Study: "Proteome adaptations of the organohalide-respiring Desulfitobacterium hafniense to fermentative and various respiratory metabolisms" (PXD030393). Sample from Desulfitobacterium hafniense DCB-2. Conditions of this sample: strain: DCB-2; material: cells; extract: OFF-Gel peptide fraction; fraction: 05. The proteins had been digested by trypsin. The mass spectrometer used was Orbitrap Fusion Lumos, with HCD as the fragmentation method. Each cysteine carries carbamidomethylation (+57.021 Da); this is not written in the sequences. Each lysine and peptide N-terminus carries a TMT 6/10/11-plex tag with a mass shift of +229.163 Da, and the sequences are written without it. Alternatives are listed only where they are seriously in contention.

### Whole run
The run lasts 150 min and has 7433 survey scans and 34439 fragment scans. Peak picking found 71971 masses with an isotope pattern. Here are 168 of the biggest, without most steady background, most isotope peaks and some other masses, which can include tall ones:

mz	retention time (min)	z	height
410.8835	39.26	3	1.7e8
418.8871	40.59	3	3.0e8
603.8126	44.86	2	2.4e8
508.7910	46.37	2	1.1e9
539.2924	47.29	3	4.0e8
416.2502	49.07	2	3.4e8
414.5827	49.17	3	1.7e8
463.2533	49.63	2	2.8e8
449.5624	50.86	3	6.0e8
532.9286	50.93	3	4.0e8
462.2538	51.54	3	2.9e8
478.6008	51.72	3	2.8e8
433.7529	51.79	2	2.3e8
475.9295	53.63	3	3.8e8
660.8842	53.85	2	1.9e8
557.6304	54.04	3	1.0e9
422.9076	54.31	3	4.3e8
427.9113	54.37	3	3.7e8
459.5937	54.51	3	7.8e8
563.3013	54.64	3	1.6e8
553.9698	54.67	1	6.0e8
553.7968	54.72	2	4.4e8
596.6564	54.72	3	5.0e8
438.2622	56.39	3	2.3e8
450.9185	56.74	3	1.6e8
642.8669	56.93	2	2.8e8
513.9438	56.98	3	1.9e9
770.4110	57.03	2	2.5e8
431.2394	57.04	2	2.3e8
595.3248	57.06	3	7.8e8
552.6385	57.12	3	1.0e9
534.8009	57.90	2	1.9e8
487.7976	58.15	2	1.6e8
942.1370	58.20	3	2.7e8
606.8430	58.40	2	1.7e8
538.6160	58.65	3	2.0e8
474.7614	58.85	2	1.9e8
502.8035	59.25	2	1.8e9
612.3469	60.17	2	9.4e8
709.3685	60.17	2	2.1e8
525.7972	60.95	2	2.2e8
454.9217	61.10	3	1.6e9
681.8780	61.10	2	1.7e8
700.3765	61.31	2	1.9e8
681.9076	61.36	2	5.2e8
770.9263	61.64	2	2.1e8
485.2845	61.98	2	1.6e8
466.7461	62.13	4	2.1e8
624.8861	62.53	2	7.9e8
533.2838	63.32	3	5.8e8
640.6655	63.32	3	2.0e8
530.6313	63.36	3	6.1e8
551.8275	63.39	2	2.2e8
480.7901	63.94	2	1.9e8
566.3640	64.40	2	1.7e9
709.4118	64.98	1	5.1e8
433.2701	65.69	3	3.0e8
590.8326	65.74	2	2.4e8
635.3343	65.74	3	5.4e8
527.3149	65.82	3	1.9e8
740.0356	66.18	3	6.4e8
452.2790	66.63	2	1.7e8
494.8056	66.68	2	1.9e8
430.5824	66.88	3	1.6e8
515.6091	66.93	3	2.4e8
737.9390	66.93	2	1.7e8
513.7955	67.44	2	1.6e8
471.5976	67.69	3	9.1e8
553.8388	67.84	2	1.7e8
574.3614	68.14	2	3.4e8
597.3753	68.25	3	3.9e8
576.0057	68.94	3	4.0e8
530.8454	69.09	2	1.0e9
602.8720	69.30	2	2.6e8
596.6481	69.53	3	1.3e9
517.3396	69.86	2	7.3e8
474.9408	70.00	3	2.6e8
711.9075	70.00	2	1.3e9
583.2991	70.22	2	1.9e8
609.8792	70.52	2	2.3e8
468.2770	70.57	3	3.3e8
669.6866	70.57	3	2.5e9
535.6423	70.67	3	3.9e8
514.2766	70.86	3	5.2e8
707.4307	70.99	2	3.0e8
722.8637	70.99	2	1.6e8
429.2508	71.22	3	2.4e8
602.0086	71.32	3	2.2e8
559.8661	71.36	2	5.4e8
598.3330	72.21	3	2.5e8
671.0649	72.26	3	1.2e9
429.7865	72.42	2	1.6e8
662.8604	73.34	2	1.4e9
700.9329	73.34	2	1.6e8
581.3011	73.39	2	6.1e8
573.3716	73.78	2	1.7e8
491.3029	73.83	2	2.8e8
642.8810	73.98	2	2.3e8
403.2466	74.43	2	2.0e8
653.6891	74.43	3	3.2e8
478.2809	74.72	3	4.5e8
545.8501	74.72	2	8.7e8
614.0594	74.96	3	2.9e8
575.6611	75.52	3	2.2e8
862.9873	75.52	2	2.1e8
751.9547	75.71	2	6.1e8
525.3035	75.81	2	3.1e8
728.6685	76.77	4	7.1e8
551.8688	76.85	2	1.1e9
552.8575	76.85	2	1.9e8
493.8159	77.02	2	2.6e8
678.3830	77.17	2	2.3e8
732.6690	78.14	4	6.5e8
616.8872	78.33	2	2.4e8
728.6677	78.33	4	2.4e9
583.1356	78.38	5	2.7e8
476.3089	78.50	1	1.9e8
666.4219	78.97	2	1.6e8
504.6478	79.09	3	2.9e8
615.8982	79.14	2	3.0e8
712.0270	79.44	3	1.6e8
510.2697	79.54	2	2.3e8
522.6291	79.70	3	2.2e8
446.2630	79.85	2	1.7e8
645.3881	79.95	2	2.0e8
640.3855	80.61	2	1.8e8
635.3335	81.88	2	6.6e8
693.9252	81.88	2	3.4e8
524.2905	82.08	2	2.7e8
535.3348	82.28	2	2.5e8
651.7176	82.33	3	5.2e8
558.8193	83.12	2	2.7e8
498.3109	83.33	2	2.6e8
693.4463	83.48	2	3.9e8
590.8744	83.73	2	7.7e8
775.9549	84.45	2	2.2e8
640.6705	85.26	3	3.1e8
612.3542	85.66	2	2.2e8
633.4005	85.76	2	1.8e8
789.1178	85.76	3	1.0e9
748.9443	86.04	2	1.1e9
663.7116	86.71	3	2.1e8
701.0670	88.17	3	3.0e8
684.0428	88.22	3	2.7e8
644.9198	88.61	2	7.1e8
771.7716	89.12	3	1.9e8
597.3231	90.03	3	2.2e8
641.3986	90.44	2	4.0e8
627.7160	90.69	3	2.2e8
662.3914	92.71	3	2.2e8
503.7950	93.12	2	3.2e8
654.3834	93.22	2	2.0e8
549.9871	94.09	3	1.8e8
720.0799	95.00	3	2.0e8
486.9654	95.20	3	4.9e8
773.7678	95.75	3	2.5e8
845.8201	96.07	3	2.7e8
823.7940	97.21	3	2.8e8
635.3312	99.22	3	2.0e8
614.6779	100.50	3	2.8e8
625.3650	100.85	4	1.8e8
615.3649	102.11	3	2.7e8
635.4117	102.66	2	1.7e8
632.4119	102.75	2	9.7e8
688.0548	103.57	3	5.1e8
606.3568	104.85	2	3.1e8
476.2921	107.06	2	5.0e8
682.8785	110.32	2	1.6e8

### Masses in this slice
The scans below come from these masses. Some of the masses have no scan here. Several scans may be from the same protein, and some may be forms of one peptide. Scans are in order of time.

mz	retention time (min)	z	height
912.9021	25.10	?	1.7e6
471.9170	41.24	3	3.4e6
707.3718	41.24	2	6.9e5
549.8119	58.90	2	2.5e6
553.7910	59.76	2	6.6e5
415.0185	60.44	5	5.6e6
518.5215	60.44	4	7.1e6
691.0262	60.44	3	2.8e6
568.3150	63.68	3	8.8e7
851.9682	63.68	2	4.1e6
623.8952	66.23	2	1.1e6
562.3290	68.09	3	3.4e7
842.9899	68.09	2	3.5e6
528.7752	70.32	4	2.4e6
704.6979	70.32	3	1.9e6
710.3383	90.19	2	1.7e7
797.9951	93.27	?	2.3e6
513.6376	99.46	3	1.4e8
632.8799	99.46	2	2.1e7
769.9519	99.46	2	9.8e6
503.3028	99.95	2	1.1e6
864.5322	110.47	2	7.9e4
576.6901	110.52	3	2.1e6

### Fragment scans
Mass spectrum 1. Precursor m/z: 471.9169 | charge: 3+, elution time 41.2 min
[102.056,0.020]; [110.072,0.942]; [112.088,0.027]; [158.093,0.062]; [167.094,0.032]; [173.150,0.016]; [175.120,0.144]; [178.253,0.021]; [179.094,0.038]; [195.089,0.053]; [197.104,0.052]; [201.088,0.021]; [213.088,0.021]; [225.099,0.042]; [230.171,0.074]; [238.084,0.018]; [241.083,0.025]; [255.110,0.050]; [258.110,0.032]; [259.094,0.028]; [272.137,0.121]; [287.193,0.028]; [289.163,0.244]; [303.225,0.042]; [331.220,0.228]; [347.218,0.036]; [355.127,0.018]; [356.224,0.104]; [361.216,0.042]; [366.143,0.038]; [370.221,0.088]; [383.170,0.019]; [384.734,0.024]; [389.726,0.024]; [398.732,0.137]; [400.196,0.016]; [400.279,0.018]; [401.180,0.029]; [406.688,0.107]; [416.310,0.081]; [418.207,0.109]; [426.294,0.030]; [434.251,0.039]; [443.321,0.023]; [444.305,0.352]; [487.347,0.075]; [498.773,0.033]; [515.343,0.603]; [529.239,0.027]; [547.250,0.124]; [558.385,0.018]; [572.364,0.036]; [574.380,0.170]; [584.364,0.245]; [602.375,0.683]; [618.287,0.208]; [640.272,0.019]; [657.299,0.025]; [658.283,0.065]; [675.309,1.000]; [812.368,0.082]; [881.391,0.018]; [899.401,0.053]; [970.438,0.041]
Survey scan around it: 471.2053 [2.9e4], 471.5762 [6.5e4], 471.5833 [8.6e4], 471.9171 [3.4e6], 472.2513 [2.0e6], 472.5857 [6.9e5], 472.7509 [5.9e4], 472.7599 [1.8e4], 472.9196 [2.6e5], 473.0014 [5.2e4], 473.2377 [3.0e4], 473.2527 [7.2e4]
Assignments:
* 102.056 = imm. E
* 110.072 = imm. H
* 112.088 = imm. R-17
* 158.093 = y1-17
* 167.094 = int(HG-28)
* 175.120 = y1
* 195.089 = int(HG)
* 197.104 = int(SH-28)
* 201.088 = int(AE)
* 225.099 = int(SH)
* 230.171 = tag ion
* 241.083 = int(EE-18)
* 258.110 = int(GAE)
* 259.094 = int(EE)
* 272.137 = y2-17
* 289.163 = y2
* 303.225 = a1
* 331.220 = b1
* 361.216 = b5-18(2+)
* 370.221 = b5(2+)
* 389.726 = b6-18(2+)
* 398.732 = b6(2+)
* 400.196 = y3-18
* 401.180 = y3-17
* 406.688 = y7(2+)
* 416.310 = a2
* 418.207 = y3
* 426.294 = b2-18
* 434.251 = b7(2+)
* 444.305 = b2
* 487.347 = a3
* 498.773 = b8(2+)
* 515.343 = b3
* 529.239 = y4-18
* 547.250 = y4
* 574.380 = a4
* 584.364 = b4-18
* 602.375 = b4
* 618.287 = y5
* 657.299 = y6-18
* 658.283 = y6-17
* 675.309 = y6
* 812.368 = y7
* 881.391 = y8-18
* 899.401 = y8
* 970.438 = y9
Putative peptide: TIASHGAEENR (0.99)

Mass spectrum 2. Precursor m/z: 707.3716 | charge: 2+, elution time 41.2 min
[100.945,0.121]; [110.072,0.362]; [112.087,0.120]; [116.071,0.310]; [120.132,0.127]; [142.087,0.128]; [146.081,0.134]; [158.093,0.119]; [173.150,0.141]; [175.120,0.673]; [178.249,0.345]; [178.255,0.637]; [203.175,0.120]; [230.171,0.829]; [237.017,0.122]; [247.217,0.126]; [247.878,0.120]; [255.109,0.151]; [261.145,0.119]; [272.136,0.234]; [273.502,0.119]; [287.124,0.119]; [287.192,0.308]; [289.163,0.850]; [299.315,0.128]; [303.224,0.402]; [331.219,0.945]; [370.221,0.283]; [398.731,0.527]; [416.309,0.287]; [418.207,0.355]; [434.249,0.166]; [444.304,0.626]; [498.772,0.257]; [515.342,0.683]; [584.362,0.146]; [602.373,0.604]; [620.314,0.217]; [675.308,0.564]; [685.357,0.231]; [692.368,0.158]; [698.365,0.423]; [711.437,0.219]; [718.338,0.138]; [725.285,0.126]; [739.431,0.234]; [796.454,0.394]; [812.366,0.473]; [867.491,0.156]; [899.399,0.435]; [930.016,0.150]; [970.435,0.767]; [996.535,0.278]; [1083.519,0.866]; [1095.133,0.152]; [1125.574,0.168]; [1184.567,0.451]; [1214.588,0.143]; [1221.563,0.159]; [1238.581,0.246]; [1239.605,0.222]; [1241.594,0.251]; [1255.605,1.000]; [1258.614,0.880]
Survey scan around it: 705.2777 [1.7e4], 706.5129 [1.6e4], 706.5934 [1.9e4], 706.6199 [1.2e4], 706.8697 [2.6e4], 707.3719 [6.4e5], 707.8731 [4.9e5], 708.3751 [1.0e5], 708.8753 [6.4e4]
Same neutral mass as scan 1, at another charge and at about the same time. The peaks in common include that scan's b8(2+), y1, y2, y3, y6, y7, y8 and y9.
Assignments:
* 110.072 = imm. H
* 112.087 = imm. R-17
* 158.093 = y1-17
* 175.120 = y1
* 230.171 = tag ion
* 272.136 = y2-17
* 289.163 = y2
* 303.224 = a1
* 331.219 = b1
* 370.221 = b5(2+)
* 398.731 = b6(2+)
* 416.309 = a2
* 418.207 = y3
* 434.249 = b7(2+)
* 444.304 = b2
* 498.772 = b8(2+)
* 515.342 = b3
* 584.362 = b4-18
* 602.373 = b4
* 620.314 = b10(2+)
* 675.308 = y6
* 698.365 = precursor-18(2+)
* 711.437 = a5
* 739.431 = b5
* 796.454 = b6
* 812.366 = y7
* 867.491 = b7
* 899.399 = y8
* 970.435 = y9
* 996.535 = b8
* 1083.519 = y10
* 1125.574 = b9
Putative peptide: TIASHGAEENR (0.99)

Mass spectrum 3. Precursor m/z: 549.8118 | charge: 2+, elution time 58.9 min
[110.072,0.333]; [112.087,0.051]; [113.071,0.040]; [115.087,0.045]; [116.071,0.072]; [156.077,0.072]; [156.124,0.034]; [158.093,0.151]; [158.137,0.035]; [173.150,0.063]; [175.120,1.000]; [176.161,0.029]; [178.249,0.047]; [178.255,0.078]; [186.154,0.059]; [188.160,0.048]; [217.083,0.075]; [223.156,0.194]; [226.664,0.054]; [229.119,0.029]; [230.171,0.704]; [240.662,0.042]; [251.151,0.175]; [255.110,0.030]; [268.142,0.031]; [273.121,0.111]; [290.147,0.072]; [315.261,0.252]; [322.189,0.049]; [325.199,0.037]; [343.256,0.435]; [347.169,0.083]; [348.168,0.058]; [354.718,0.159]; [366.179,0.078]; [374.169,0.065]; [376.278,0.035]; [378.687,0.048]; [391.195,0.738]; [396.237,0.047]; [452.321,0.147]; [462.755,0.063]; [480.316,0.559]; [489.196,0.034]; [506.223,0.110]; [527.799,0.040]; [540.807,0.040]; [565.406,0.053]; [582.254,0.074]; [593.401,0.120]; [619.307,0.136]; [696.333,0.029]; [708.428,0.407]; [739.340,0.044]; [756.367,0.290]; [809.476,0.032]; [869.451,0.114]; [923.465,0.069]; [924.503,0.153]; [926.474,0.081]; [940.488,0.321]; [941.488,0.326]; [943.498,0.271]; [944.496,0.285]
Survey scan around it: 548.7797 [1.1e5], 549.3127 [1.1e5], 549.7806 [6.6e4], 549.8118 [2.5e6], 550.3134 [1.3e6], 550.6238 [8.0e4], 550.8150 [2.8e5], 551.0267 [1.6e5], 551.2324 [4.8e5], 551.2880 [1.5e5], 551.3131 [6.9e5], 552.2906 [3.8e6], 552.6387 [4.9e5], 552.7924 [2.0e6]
Assignments:
* 110.072 = imm. H
* 112.087 = imm. R-17
* 158.093 = y1-17
* 175.120 = y1
* 217.083 = int(DT)
* 223.156 = int(HI-28)
* 229.119 = int(ID)
* 230.171 = tag ion
* 251.151 = int(HI)
* 273.121 = y2-17
* 290.147 = y2
* 315.261 = a1
* 343.256 = b1
* 354.718 = b4(2+)
* 366.179 = int(HID)
* 374.169 = y3-17
* 378.687 = y6(2+)
* 391.195 = y3
* 396.237 = b5-18(2+)
* 452.321 = a2
* 462.755 = b6(2+)
* 480.316 = b2
* 489.196 = y4-17
* 506.223 = y4
* 540.807 = precursor-18(2+)
* 565.406 = a3
* 593.401 = b3
* 619.307 = y5
* 708.428 = b4
* 739.340 = y6-17
* 756.367 = y6
* 809.476 = b5
* 924.503 = b6
Putative peptide: LHIDTDR (0.99)

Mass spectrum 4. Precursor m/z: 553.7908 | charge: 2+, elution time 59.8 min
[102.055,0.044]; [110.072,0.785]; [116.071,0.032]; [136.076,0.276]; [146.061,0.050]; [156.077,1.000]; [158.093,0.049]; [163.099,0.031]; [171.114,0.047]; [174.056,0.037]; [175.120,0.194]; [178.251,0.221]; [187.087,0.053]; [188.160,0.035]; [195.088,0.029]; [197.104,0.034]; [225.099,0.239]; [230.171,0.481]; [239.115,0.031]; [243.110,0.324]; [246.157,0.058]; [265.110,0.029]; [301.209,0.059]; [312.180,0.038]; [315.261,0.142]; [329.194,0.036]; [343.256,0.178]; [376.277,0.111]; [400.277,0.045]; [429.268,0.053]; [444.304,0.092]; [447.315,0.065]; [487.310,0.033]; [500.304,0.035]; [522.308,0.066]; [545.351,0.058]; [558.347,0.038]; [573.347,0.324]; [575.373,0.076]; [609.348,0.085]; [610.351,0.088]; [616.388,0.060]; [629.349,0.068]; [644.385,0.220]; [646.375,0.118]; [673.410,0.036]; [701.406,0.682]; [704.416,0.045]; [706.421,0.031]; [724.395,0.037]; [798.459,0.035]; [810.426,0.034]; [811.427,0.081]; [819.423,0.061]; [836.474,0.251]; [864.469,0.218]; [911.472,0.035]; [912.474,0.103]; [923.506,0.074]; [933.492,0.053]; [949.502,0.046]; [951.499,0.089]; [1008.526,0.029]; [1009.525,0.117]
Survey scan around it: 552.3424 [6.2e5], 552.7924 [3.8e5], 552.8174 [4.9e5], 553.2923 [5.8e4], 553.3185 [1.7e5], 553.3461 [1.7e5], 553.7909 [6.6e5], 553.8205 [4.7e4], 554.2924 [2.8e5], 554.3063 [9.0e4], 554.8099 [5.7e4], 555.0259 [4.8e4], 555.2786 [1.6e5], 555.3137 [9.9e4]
Assignments:
* 102.055 = imm. E
* 110.072 = imm. H
* 136.076 = imm. Y
* 156.077 = y1
* 225.099 = y2-18
* 230.171 = tag ion
* 243.110 = y2
* 315.261 = a1
* 343.256 = b1
* 444.304 = b2
* 545.351 = a3
* 573.347 = b3
* 616.388 = a4
* 644.385 = b4
* 673.410 = a5
* 701.406 = b5
* 836.474 = a6
* 864.469 = b6
* 923.506 = a7
* 933.492 = b7-18
* 951.499 = b7
Putative peptide: ITEAGYSH (0.99)

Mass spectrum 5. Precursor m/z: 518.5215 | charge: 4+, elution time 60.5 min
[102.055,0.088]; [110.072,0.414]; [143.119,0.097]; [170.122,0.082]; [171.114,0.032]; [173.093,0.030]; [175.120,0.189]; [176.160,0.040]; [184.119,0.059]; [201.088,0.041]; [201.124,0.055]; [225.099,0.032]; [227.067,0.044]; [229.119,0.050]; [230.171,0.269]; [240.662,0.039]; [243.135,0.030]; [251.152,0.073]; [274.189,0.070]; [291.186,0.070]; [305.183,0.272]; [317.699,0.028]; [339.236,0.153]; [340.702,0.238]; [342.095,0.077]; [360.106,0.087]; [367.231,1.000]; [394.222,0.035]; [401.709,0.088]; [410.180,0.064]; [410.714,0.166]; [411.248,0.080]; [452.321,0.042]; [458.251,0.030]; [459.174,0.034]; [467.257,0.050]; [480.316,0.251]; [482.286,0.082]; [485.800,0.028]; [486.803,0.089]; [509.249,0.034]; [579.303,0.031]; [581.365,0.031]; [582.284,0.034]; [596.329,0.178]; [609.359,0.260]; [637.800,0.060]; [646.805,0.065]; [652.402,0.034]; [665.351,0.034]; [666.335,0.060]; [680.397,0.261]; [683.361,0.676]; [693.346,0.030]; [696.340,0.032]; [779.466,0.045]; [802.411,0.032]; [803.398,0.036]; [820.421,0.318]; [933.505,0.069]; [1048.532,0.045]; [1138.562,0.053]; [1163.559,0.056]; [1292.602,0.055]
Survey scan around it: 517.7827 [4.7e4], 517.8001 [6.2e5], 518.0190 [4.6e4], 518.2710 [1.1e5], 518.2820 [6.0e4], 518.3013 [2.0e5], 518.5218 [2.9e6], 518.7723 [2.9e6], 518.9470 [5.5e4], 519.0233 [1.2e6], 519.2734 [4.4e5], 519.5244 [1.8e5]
Assignments:
* 102.055 = imm. E
* 110.072 = imm. H
* 143.119 = int(AV-28)
* 171.114 = int(AV)
* 173.093 = int(EA-28)
* 175.120 = y1
* 184.119 = b1(2+)
* 201.088 = int(EA)
* 201.124 = int(VE-28)
* 225.099 = int(HS)
* 229.119 = int(VE)
* 230.171 = tag ion
* 240.662 = b2(2+)
* 243.135 = int(IE)
* 251.152 = int(LH)
* 274.189 = y2
* 305.183 = b3(2+)
* 339.236 = a1
* 340.702 = b4(2+)
* 342.095 = int(EDD-18)
* 360.106 = int(EDD)
* 367.231 = b1
* 394.222 = y3-17
* 401.709 = y7-18(2+)
* 410.180 = int(HSNA)
* 410.714 = y7(2+)
* 411.248 = y3
* 452.321 = a2
* 458.251 = y8-18(2+)
* 459.174 = int(VEDD)
* 467.257 = y8(2+)
* 480.316 = b2
* 482.286 = y4
* 579.303 = y5-17
* 581.365 = a3
* 582.284 = y10(2+)
* 596.329 = y5
* 609.359 = b3
* 637.800 = y11-18(2+)
* 646.805 = y11(2+)
* 652.402 = a4
* 665.351 = y6-18
* 666.335 = y6-17
* 680.397 = b4
* 683.361 = y6
* 696.340 = y12(2+)
* 779.466 = b5
* 802.411 = y7-18
* 803.398 = y7-17
* 820.421 = y7
* 933.505 = y8
* 1048.532 = y9
* 1138.562 = b8
* 1163.559 = y10
* 1292.602 = y11
Putative peptide: HIEAVEDDLHSNAHVR (0.99)

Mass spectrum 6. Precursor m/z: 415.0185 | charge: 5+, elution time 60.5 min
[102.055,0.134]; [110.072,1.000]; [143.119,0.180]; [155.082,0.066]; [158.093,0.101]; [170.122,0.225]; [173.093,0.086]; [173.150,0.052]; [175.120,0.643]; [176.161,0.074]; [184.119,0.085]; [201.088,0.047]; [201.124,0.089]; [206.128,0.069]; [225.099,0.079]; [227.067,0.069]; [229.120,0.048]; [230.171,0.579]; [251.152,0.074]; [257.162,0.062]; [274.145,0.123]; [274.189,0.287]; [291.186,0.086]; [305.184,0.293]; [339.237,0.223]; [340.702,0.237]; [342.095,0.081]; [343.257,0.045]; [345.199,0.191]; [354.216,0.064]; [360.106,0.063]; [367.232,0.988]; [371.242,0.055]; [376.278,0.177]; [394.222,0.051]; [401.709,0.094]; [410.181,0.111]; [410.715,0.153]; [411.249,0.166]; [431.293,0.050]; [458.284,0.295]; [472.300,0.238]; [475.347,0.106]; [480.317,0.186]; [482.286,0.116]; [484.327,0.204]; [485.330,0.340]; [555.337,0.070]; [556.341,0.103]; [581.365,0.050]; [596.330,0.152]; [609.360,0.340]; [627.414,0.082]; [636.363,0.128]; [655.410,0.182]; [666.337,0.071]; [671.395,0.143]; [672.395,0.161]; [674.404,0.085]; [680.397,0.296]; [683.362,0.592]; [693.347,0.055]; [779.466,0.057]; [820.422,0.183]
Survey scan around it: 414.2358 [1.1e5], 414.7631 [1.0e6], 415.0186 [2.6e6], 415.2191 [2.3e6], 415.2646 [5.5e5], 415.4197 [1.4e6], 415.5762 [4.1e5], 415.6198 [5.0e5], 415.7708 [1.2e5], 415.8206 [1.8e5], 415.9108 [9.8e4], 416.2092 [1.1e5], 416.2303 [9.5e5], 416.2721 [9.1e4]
The same neutral mass as scan 5, at another charge and at about the same time. Shared peaks include scan 5's y1, y2, y3, y4, y5, y6, y7 and y7(2+).
Assignments:
* 102.055 = imm. E
* 110.072 = imm. H
* 158.093 = y1-17
* 173.093 = int(EA-28)
* 175.120 = y1
* 184.119 = b1(2+)
* 201.088 = int(EA)
* 201.124 = int(VE-28)
* 206.128 = y3(2+)
* 225.099 = int(HS)
* 229.120 = int(VE)
* 230.171 = tag ion
* 251.152 = int(LH)
* 257.162 = y2-17
* 274.145 = y7(3+)
* 274.189 = y2
* 305.184 = b3(2+)
* 339.237 = a1
* 340.702 = b4(2+)
* 342.095 = int(EDD-18)
* 360.106 = int(EDD)
* 367.232 = b1
* 394.222 = y3-17
* 401.709 = y7-18(2+)
* 410.181 = int(HSNA)
* 410.715 = y7(2+)
* 411.249 = y3
* 480.317 = b2
* 482.286 = y4
* 581.365 = a3
* 596.330 = y5
* 609.360 = b3
* 666.337 = y6-17
* 680.397 = b4
* 683.362 = y6
* 779.466 = b5
* 820.422 = y7
Putative peptide: HIEAVEDDLHSNAHVR (0.99)

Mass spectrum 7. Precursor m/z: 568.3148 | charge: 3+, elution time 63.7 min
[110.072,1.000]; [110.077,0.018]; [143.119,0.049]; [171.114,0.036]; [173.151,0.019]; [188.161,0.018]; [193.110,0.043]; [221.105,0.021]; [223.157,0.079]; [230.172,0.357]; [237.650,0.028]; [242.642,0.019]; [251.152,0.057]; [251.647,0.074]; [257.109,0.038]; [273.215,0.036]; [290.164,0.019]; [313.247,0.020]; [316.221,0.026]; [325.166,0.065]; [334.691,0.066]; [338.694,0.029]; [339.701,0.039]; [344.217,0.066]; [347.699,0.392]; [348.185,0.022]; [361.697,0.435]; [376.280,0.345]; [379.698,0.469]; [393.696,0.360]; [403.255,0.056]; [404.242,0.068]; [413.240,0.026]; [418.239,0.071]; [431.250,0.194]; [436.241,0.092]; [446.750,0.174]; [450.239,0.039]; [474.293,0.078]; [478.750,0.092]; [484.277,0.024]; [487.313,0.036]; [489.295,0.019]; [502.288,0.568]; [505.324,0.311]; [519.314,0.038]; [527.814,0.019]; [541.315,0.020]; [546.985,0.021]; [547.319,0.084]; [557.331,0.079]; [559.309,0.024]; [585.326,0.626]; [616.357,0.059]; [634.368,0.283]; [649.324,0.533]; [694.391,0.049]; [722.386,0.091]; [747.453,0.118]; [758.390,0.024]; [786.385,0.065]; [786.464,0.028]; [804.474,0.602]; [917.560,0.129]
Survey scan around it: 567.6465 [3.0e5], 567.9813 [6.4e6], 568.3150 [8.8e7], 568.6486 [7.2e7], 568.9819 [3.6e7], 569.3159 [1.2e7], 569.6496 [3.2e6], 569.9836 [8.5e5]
Assignments:
* 110.072 = imm. H
* 143.119 = int(LG-28)
* 171.114 = int(LG)
* 223.157 = int(HL-28)
* 230.172 = tag ion
* 251.152 = int(HL)
* 316.221 = a1
* 344.217 = b1
* 376.280 = y1
* 393.696 = b5(2+)
* 403.255 = a2
* 413.240 = b2-18
* 431.250 = b2
* 450.239 = b6(2+)
* 474.293 = a3
* 478.750 = b7(2+)
* 484.277 = b3-18
* 487.313 = y2-18
* 502.288 = b3
* 505.324 = y2
* 527.814 = y7(2+)
* 546.985 = precursor-64(3+)
* 585.326 = b4-64
* 616.357 = y3-18
* 634.368 = y3
* 649.324 = b4
* 722.386 = b5-64
* 747.453 = y4
* 758.390 = a5
* 786.385 = b5
* 786.464 = y5-18
* 804.474 = y5
* 917.560 = y6
Putative peptide: NSAM[Oxidation]HLGLEEK (0.99)

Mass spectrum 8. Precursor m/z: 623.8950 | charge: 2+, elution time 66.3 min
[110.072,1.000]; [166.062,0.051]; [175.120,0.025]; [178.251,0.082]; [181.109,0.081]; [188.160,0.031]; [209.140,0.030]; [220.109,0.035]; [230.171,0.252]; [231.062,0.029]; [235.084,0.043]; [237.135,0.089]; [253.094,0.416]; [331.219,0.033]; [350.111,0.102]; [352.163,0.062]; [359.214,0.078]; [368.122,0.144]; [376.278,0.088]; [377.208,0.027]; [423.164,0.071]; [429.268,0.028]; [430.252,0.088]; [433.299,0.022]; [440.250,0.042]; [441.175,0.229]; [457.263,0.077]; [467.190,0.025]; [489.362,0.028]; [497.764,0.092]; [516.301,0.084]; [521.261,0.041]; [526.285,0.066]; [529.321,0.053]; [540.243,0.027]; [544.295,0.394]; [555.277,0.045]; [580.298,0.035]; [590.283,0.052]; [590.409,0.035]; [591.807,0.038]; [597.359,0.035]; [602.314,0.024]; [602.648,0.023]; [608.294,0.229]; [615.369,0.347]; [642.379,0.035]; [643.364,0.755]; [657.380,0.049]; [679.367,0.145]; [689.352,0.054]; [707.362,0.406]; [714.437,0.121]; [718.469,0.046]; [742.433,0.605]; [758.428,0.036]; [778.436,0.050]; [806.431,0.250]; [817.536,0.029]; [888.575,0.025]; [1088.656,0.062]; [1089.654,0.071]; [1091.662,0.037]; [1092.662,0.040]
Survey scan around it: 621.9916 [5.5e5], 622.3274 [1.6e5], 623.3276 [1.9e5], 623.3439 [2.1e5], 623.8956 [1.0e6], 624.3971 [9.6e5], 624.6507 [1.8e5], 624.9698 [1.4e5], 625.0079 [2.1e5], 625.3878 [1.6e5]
Assignments:
* 230.171 = tag ion
* 331.219 = a1
* 359.214 = b1
* 376.278 = y1
* 430.252 = b2
* 489.362 = y2
* 529.321 = b3
* 590.409 = y3
* 657.380 = b4
* 718.469 = y4
* 758.428 = b5
* 817.536 = y5
* 888.575 = y6
Putative peptide: EAVQTIK (0.90)

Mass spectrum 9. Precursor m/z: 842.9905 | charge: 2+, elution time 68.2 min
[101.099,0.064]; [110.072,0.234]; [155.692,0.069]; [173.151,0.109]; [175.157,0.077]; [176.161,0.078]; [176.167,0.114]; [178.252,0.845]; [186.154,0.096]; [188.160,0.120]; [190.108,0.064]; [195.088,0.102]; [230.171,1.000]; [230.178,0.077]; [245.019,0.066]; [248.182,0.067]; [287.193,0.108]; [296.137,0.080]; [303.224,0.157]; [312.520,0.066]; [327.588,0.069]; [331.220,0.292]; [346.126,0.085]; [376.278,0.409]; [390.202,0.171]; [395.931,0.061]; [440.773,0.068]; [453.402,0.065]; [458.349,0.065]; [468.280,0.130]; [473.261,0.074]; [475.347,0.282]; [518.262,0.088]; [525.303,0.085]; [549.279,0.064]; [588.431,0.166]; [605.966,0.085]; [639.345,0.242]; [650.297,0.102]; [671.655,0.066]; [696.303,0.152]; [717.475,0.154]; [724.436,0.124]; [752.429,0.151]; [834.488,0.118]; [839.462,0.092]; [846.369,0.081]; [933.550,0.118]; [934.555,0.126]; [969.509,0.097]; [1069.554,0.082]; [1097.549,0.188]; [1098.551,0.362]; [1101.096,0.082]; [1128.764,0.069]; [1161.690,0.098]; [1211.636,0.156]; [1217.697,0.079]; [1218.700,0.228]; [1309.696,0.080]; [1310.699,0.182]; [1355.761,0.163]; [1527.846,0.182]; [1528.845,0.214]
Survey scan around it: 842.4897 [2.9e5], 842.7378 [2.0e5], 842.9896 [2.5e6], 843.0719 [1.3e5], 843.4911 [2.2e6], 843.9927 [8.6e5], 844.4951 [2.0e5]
Assignments:
* 110.072 = imm. H
* 230.171 = tag ion
* 303.224 = a1
* 331.220 = b1
* 346.126 = int(SEE)
* 376.278 = y1
* 468.280 = b2
* 475.347 = y2
* 525.303 = b3
* 549.279 = b8(2+)
* 588.431 = y3
* 639.345 = b4
* 717.475 = y4
* 724.436 = a5
* 752.429 = b5
* 839.462 = b6
* 933.550 = y6
* 934.555 = y6 M+1
* 1069.554 = a8
* 1097.549 = b8
* 1217.697 = y9
* 1309.696 = b10
Putative peptide: THGNLSEEIVK (0.99)

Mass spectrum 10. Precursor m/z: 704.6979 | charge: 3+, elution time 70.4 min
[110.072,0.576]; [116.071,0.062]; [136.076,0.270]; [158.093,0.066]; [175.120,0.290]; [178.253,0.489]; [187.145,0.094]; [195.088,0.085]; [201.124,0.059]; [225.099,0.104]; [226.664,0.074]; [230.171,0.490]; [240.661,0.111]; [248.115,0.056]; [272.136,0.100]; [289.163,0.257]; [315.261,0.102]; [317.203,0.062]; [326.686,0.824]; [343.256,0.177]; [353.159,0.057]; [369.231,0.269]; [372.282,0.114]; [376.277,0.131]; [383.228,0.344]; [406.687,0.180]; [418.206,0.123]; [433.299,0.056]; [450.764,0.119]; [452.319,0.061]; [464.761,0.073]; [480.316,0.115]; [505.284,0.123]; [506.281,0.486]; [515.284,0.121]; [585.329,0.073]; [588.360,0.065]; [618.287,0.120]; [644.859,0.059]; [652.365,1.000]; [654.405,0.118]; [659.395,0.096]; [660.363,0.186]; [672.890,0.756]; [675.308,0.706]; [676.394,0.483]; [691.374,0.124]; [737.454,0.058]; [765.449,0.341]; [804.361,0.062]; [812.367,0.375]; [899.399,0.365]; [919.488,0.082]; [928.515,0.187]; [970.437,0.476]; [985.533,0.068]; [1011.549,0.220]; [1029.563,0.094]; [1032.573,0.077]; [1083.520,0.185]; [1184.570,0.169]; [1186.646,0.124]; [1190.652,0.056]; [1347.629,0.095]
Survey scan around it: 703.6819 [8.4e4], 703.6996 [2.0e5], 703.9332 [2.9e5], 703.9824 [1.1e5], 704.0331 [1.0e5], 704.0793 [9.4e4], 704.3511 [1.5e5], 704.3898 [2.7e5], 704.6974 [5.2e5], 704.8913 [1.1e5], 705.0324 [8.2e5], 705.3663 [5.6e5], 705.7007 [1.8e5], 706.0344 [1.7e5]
Against scan 1, this peptide measures about 698.34 Da heavier. Shared peaks include scan 1's y2, y3, y5, y6, y7, y7(2+), y8 and y9. Moved by the same mass: scan 1's b1 to 1029.563 (b7 here).
Assignments:
* 110.072 = imm. H
* 136.076 = imm. Y
* 158.093 = y1-17
* 175.120 = y1
* 195.088 = int(HG)
* 225.099 = int(SH)
* 230.171 = tag ion
* 240.661 = b2(2+)
* 272.136 = y2-17
* 289.163 = y2
* 315.261 = a1
* 326.686 = b4(2+)
* 343.256 = b1
* 353.159 = int(ASHG)
* 383.228 = b5(2+)
* 406.687 = y7(2+)
* 418.206 = y3
* 452.319 = a2
* 464.761 = b6(2+)
* 480.316 = b2
* 506.281 = b7-18(2+)
* 515.284 = b7(2+)
* 618.287 = y5
* 652.365 = b4
* 675.308 = y6
* 737.454 = a5
* 765.449 = b5
* 812.367 = y7
* 899.399 = y8
* 928.515 = b6
* 970.437 = y9
* 1011.549 = b7-18
* 1029.563 = b7
* 1083.520 = y10
* 1184.570 = y11
* 1347.629 = y12
Putative peptide: LHGDIYTIASHGAEENR (0.99)

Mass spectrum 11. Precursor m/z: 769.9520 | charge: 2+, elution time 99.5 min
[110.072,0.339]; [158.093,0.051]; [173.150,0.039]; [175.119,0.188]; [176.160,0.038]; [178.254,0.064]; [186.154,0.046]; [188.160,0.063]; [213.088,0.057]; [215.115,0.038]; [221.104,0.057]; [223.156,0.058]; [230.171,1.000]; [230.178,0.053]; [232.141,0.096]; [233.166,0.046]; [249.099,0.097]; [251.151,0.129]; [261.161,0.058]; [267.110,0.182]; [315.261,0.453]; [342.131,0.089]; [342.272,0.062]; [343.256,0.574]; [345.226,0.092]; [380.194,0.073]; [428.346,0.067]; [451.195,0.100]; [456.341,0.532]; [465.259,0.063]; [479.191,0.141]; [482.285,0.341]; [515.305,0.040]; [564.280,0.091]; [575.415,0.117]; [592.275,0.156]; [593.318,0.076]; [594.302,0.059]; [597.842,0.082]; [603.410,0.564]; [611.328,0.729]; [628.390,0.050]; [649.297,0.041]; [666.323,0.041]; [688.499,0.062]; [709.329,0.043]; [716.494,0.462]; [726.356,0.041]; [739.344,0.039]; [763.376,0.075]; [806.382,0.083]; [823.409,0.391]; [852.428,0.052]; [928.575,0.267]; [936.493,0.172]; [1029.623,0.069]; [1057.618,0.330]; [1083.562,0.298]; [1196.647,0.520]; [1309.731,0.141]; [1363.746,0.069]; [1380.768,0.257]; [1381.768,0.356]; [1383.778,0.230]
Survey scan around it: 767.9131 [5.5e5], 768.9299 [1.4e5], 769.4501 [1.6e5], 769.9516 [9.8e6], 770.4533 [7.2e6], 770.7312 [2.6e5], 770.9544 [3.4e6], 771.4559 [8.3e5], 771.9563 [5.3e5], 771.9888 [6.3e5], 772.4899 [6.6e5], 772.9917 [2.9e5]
Assignments:
* 110.072 = imm. H
* 158.093 = y1-17
* 175.119 = y1
* 213.088 = int(PD)
* 215.115 = y2-17
* 223.156 = int(HL-28)
* 230.171 = tag ion
* 232.141 = y2
* 233.166 = int(LF-28)
* 249.099 = int(EH-18)
* 251.151 = int(HL)
* 261.161 = int(LF)
* 267.110 = int(EH)
* 315.261 = a1
* 342.131 = int(PDE)
* 343.256 = b1
* 345.226 = y3
* 380.194 = int(EHL)
* 428.346 = a2
* 456.341 = b2
* 465.259 = y4-17
* 479.191 = int(PDEH)
* 482.285 = y4
* 575.415 = a3
* 592.275 = int(PDEHL)
* 593.318 = y5-18
* 594.302 = y5-17
* 597.842 = b8(2+)
* 603.410 = b3
* 611.328 = y5
* 649.297 = int(PDEHLG)
* 688.499 = a4
* 709.329 = y6-17
* 716.494 = b4
* 726.356 = y6
* 806.382 = y7-17
* 823.409 = y7
* 928.575 = b6
* 936.493 = y8
* 1029.623 = a7
* 1057.618 = b7
* 1083.562 = y9
* 1196.647 = y10
Putative peptide: ILFLPDEHLGR (0.99)

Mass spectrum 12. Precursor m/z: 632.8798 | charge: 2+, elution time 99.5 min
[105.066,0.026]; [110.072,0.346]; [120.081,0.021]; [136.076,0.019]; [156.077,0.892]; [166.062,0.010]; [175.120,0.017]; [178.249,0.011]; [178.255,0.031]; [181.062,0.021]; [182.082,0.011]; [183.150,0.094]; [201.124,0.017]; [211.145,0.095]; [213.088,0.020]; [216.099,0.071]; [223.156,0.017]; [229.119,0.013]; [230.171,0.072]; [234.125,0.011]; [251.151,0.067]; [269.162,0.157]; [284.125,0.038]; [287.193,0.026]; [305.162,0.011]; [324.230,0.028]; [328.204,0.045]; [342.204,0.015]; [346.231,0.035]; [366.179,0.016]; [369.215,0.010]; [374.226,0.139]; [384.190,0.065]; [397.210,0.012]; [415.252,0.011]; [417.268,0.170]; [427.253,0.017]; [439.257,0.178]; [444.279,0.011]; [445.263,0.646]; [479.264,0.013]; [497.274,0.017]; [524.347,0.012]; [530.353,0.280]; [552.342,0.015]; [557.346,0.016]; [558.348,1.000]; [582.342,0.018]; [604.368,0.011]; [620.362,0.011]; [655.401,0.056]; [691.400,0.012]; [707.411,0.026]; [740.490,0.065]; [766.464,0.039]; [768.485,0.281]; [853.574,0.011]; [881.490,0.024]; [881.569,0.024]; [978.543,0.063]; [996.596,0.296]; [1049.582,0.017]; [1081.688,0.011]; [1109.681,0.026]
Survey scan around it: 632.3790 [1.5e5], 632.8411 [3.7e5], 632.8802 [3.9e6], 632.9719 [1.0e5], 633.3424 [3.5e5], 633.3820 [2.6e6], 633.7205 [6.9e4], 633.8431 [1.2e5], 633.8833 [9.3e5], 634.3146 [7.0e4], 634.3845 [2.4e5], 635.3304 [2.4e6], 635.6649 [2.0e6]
Assignments:
* 110.072 = imm. H
* 156.077 = y1
* 183.150 = int(IP-28)
* 201.124 = int(ID-28)
* 211.145 = int(IP)
* 229.119 = int(ID)
* 230.171 = tag ion
* 251.151 = y2-18
* 269.162 = y2
* 287.193 = b1
* 324.230 = int(IPL)
* 342.204 = int(LID)
* 346.231 = a2
* 366.179 = y3-18
* 369.215 = int(SAIP)
* 374.226 = b2
* 384.190 = y3
* 417.268 = a3
* 427.253 = b3-18
* 439.257 = int(PLID)
* 445.263 = b3
* 479.264 = y4-18
* 497.274 = y4
* 530.353 = a4
* 552.342 = int(PLIDL)
* 558.348 = b4
* 655.401 = b5
* 707.411 = y6
* 740.490 = a6
* 768.485 = b6
* 853.574 = a7
* 881.569 = b7
* 996.596 = b8
* 1081.688 = a9
* 1109.681 = b9
Putative peptide: GSAIPLIDLH (0.99)

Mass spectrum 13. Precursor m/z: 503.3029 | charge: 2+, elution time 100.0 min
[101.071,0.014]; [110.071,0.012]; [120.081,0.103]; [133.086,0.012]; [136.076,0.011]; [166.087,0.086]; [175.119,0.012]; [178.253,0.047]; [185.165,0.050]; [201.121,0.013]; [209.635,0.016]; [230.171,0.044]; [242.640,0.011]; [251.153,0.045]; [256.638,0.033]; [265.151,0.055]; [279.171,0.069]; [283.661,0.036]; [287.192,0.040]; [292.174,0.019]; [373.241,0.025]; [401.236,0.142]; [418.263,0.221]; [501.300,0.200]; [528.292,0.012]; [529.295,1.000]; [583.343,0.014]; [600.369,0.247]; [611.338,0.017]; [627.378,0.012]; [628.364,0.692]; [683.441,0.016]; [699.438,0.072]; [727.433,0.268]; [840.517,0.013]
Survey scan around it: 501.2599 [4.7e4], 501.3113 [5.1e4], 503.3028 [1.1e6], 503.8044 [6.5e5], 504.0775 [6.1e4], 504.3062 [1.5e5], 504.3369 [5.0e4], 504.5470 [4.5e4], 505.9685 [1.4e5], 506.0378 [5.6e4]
Assignments:
* 101.071 = imm. Q
* 120.081 = imm. F
* 166.087 = y1
* 230.171 = tag ion
* 279.171 = y2
* 287.192 = b1
* 373.241 = a2
* 401.236 = b2
* 501.300 = a3
* 529.295 = b3
* 600.369 = a4
* 611.338 = b4-17
* 628.364 = b4
* 699.438 = a5
* 727.433 = b5
* 840.517 = b6
Putative peptide: GNQVVIF (0.99)

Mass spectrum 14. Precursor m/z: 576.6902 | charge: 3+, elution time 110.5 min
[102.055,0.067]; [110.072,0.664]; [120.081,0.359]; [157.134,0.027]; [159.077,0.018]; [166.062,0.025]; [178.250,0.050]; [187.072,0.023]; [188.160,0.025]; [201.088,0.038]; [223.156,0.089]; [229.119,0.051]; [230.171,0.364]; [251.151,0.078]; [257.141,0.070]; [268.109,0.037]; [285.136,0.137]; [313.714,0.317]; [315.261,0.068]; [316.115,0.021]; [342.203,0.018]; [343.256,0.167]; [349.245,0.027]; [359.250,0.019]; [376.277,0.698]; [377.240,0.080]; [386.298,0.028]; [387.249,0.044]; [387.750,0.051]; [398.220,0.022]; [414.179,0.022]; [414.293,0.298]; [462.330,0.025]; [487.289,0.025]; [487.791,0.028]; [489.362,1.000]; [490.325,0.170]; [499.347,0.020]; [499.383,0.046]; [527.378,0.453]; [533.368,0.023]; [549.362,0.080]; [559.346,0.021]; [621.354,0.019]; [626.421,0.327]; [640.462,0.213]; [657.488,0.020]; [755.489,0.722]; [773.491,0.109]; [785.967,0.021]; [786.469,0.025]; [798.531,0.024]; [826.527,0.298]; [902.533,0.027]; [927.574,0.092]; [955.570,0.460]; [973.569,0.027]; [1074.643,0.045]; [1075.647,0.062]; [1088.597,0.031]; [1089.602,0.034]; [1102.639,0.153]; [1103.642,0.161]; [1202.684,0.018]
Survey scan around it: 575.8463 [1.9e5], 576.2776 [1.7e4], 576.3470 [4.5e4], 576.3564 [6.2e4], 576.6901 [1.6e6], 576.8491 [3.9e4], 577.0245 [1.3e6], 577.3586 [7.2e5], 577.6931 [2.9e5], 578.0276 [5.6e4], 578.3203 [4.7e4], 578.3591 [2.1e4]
Assignments:
* 102.055 = imm. E
* 110.072 = imm. H
* 120.081 = imm. F
* 159.077 = int(DA-28)
* 187.072 = int(DA)
* 201.088 = int(AE)
* 223.156 = int(HL-28)
* 229.119 = int(LD)
* 230.171 = tag ion
* 251.151 = int(HL)
* 257.141 = int(FH-28)
* 285.136 = int(FH)
* 313.714 = y3(2+)
* 315.261 = a1
* 316.115 = int(DAE)
* 342.203 = int(LLD)
* 343.256 = b1
* 359.250 = y1-17
* 376.277 = y1
* 386.298 = a2
* 387.249 = y4(2+)
* 398.220 = int(FHL)
* 414.179 = int(EFH)
* 414.293 = b2
* 487.289 = y6(2+)
* 487.791 = y6(2+) M+1
* 489.362 = y2
* 499.383 = a3
* 527.378 = b3
* 626.421 = y3
* 640.462 = b4
* 755.489 = b5
* 773.491 = y4
* 798.531 = a6
* 826.527 = b6
* 902.533 = y5
* 927.574 = a7
* 955.570 = b7
* 973.569 = y6
* 1074.643 = a8
* 1088.597 = y7
* 1089.602 = y7 M+1
* 1102.639 = b8
* 1103.642 = b8 M+1
Putative peptide: LALLDAEFHLK (0.99)

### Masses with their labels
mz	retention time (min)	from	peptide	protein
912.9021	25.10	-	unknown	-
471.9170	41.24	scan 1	TIASHGAEENR	PEGA domain-containing protein (B8FUM9)
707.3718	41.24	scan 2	TIASHGAEENR	PEGA domain-containing protein (B8FUM9)
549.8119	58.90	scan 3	LHIDTDR	PEGA domain-containing protein (B8FUM9)
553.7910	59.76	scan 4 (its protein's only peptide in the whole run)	ITEAGYSH	Transcriptional regulator, TetR family (B8G2G3) (rests on one peptide)
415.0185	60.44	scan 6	HIEAVEDDLHSNAHVR	GntR domain protein (B8FVL6)
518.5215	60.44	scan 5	HIEAVEDDLHSNAHVR	GntR domain protein (B8FVL6)
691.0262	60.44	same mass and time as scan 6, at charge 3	HIEAVEDDLHSNAHVR	GntR domain protein (B8FVL6)
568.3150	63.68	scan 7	NSAM[Oxidation]HLGLEEK	nadA
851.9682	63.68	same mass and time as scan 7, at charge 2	NSAM[Oxidation]HLGLEEK	nadA
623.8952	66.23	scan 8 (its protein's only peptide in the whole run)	EAVQTIK	Cobalamin B12-binding domain protein (B8FZU3) (rests on one peptide)
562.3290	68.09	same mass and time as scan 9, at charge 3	THGNLSEEIVK	GntR domain protein (B8FVL6)
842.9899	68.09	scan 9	THGNLSEEIVK	GntR domain protein (B8FVL6)
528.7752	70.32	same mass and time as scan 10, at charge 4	LHGDIYTIASHGAEENR	PEGA domain-containing protein (B8FUM9)
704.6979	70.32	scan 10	LHGDIYTIASHGAEENR	PEGA domain-containing protein (B8FUM9)
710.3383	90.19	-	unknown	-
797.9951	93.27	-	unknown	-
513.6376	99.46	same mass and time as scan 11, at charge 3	ILFLPDEHLGR	nadA
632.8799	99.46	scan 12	GSAIPLIDLH	CheW protein (B8FTN7)
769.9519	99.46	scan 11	ILFLPDEHLGR	nadA
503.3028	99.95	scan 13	GNQVVIF	CheW protein (B8FTN7)
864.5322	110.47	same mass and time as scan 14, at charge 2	LALLDAEFHLK	GntR domain protein (B8FVL6)
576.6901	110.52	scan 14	LALLDAEFHLK	GntR domain protein (B8FVL6)

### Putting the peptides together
- Scans 1, 2, 3 and 10: 3 peptides of PEGA domain-containing protein (Dhaf_4294, B8FUM9). These scans cover residues 90-96 and 286-302 of its 376 residues.
- Scans 5, 6, 9 and 14: 3 peptides of GntR domain protein (Dhaf_4413, B8FVL6). These scans cover residues 7-17, 146-156 and 220-235 of its 241 residues.
- Scans 7 and 11: 2 peptides of Quinolinate synthase (nadA, B8FY93). These scans cover residues 172-193 of its 360 residues.
- Scans 12 and 13: 2 peptides of CheW protein (Dhaf_4120, B8FTN7). These scans cover residues 2-8 and 49-58 of its 151 residues.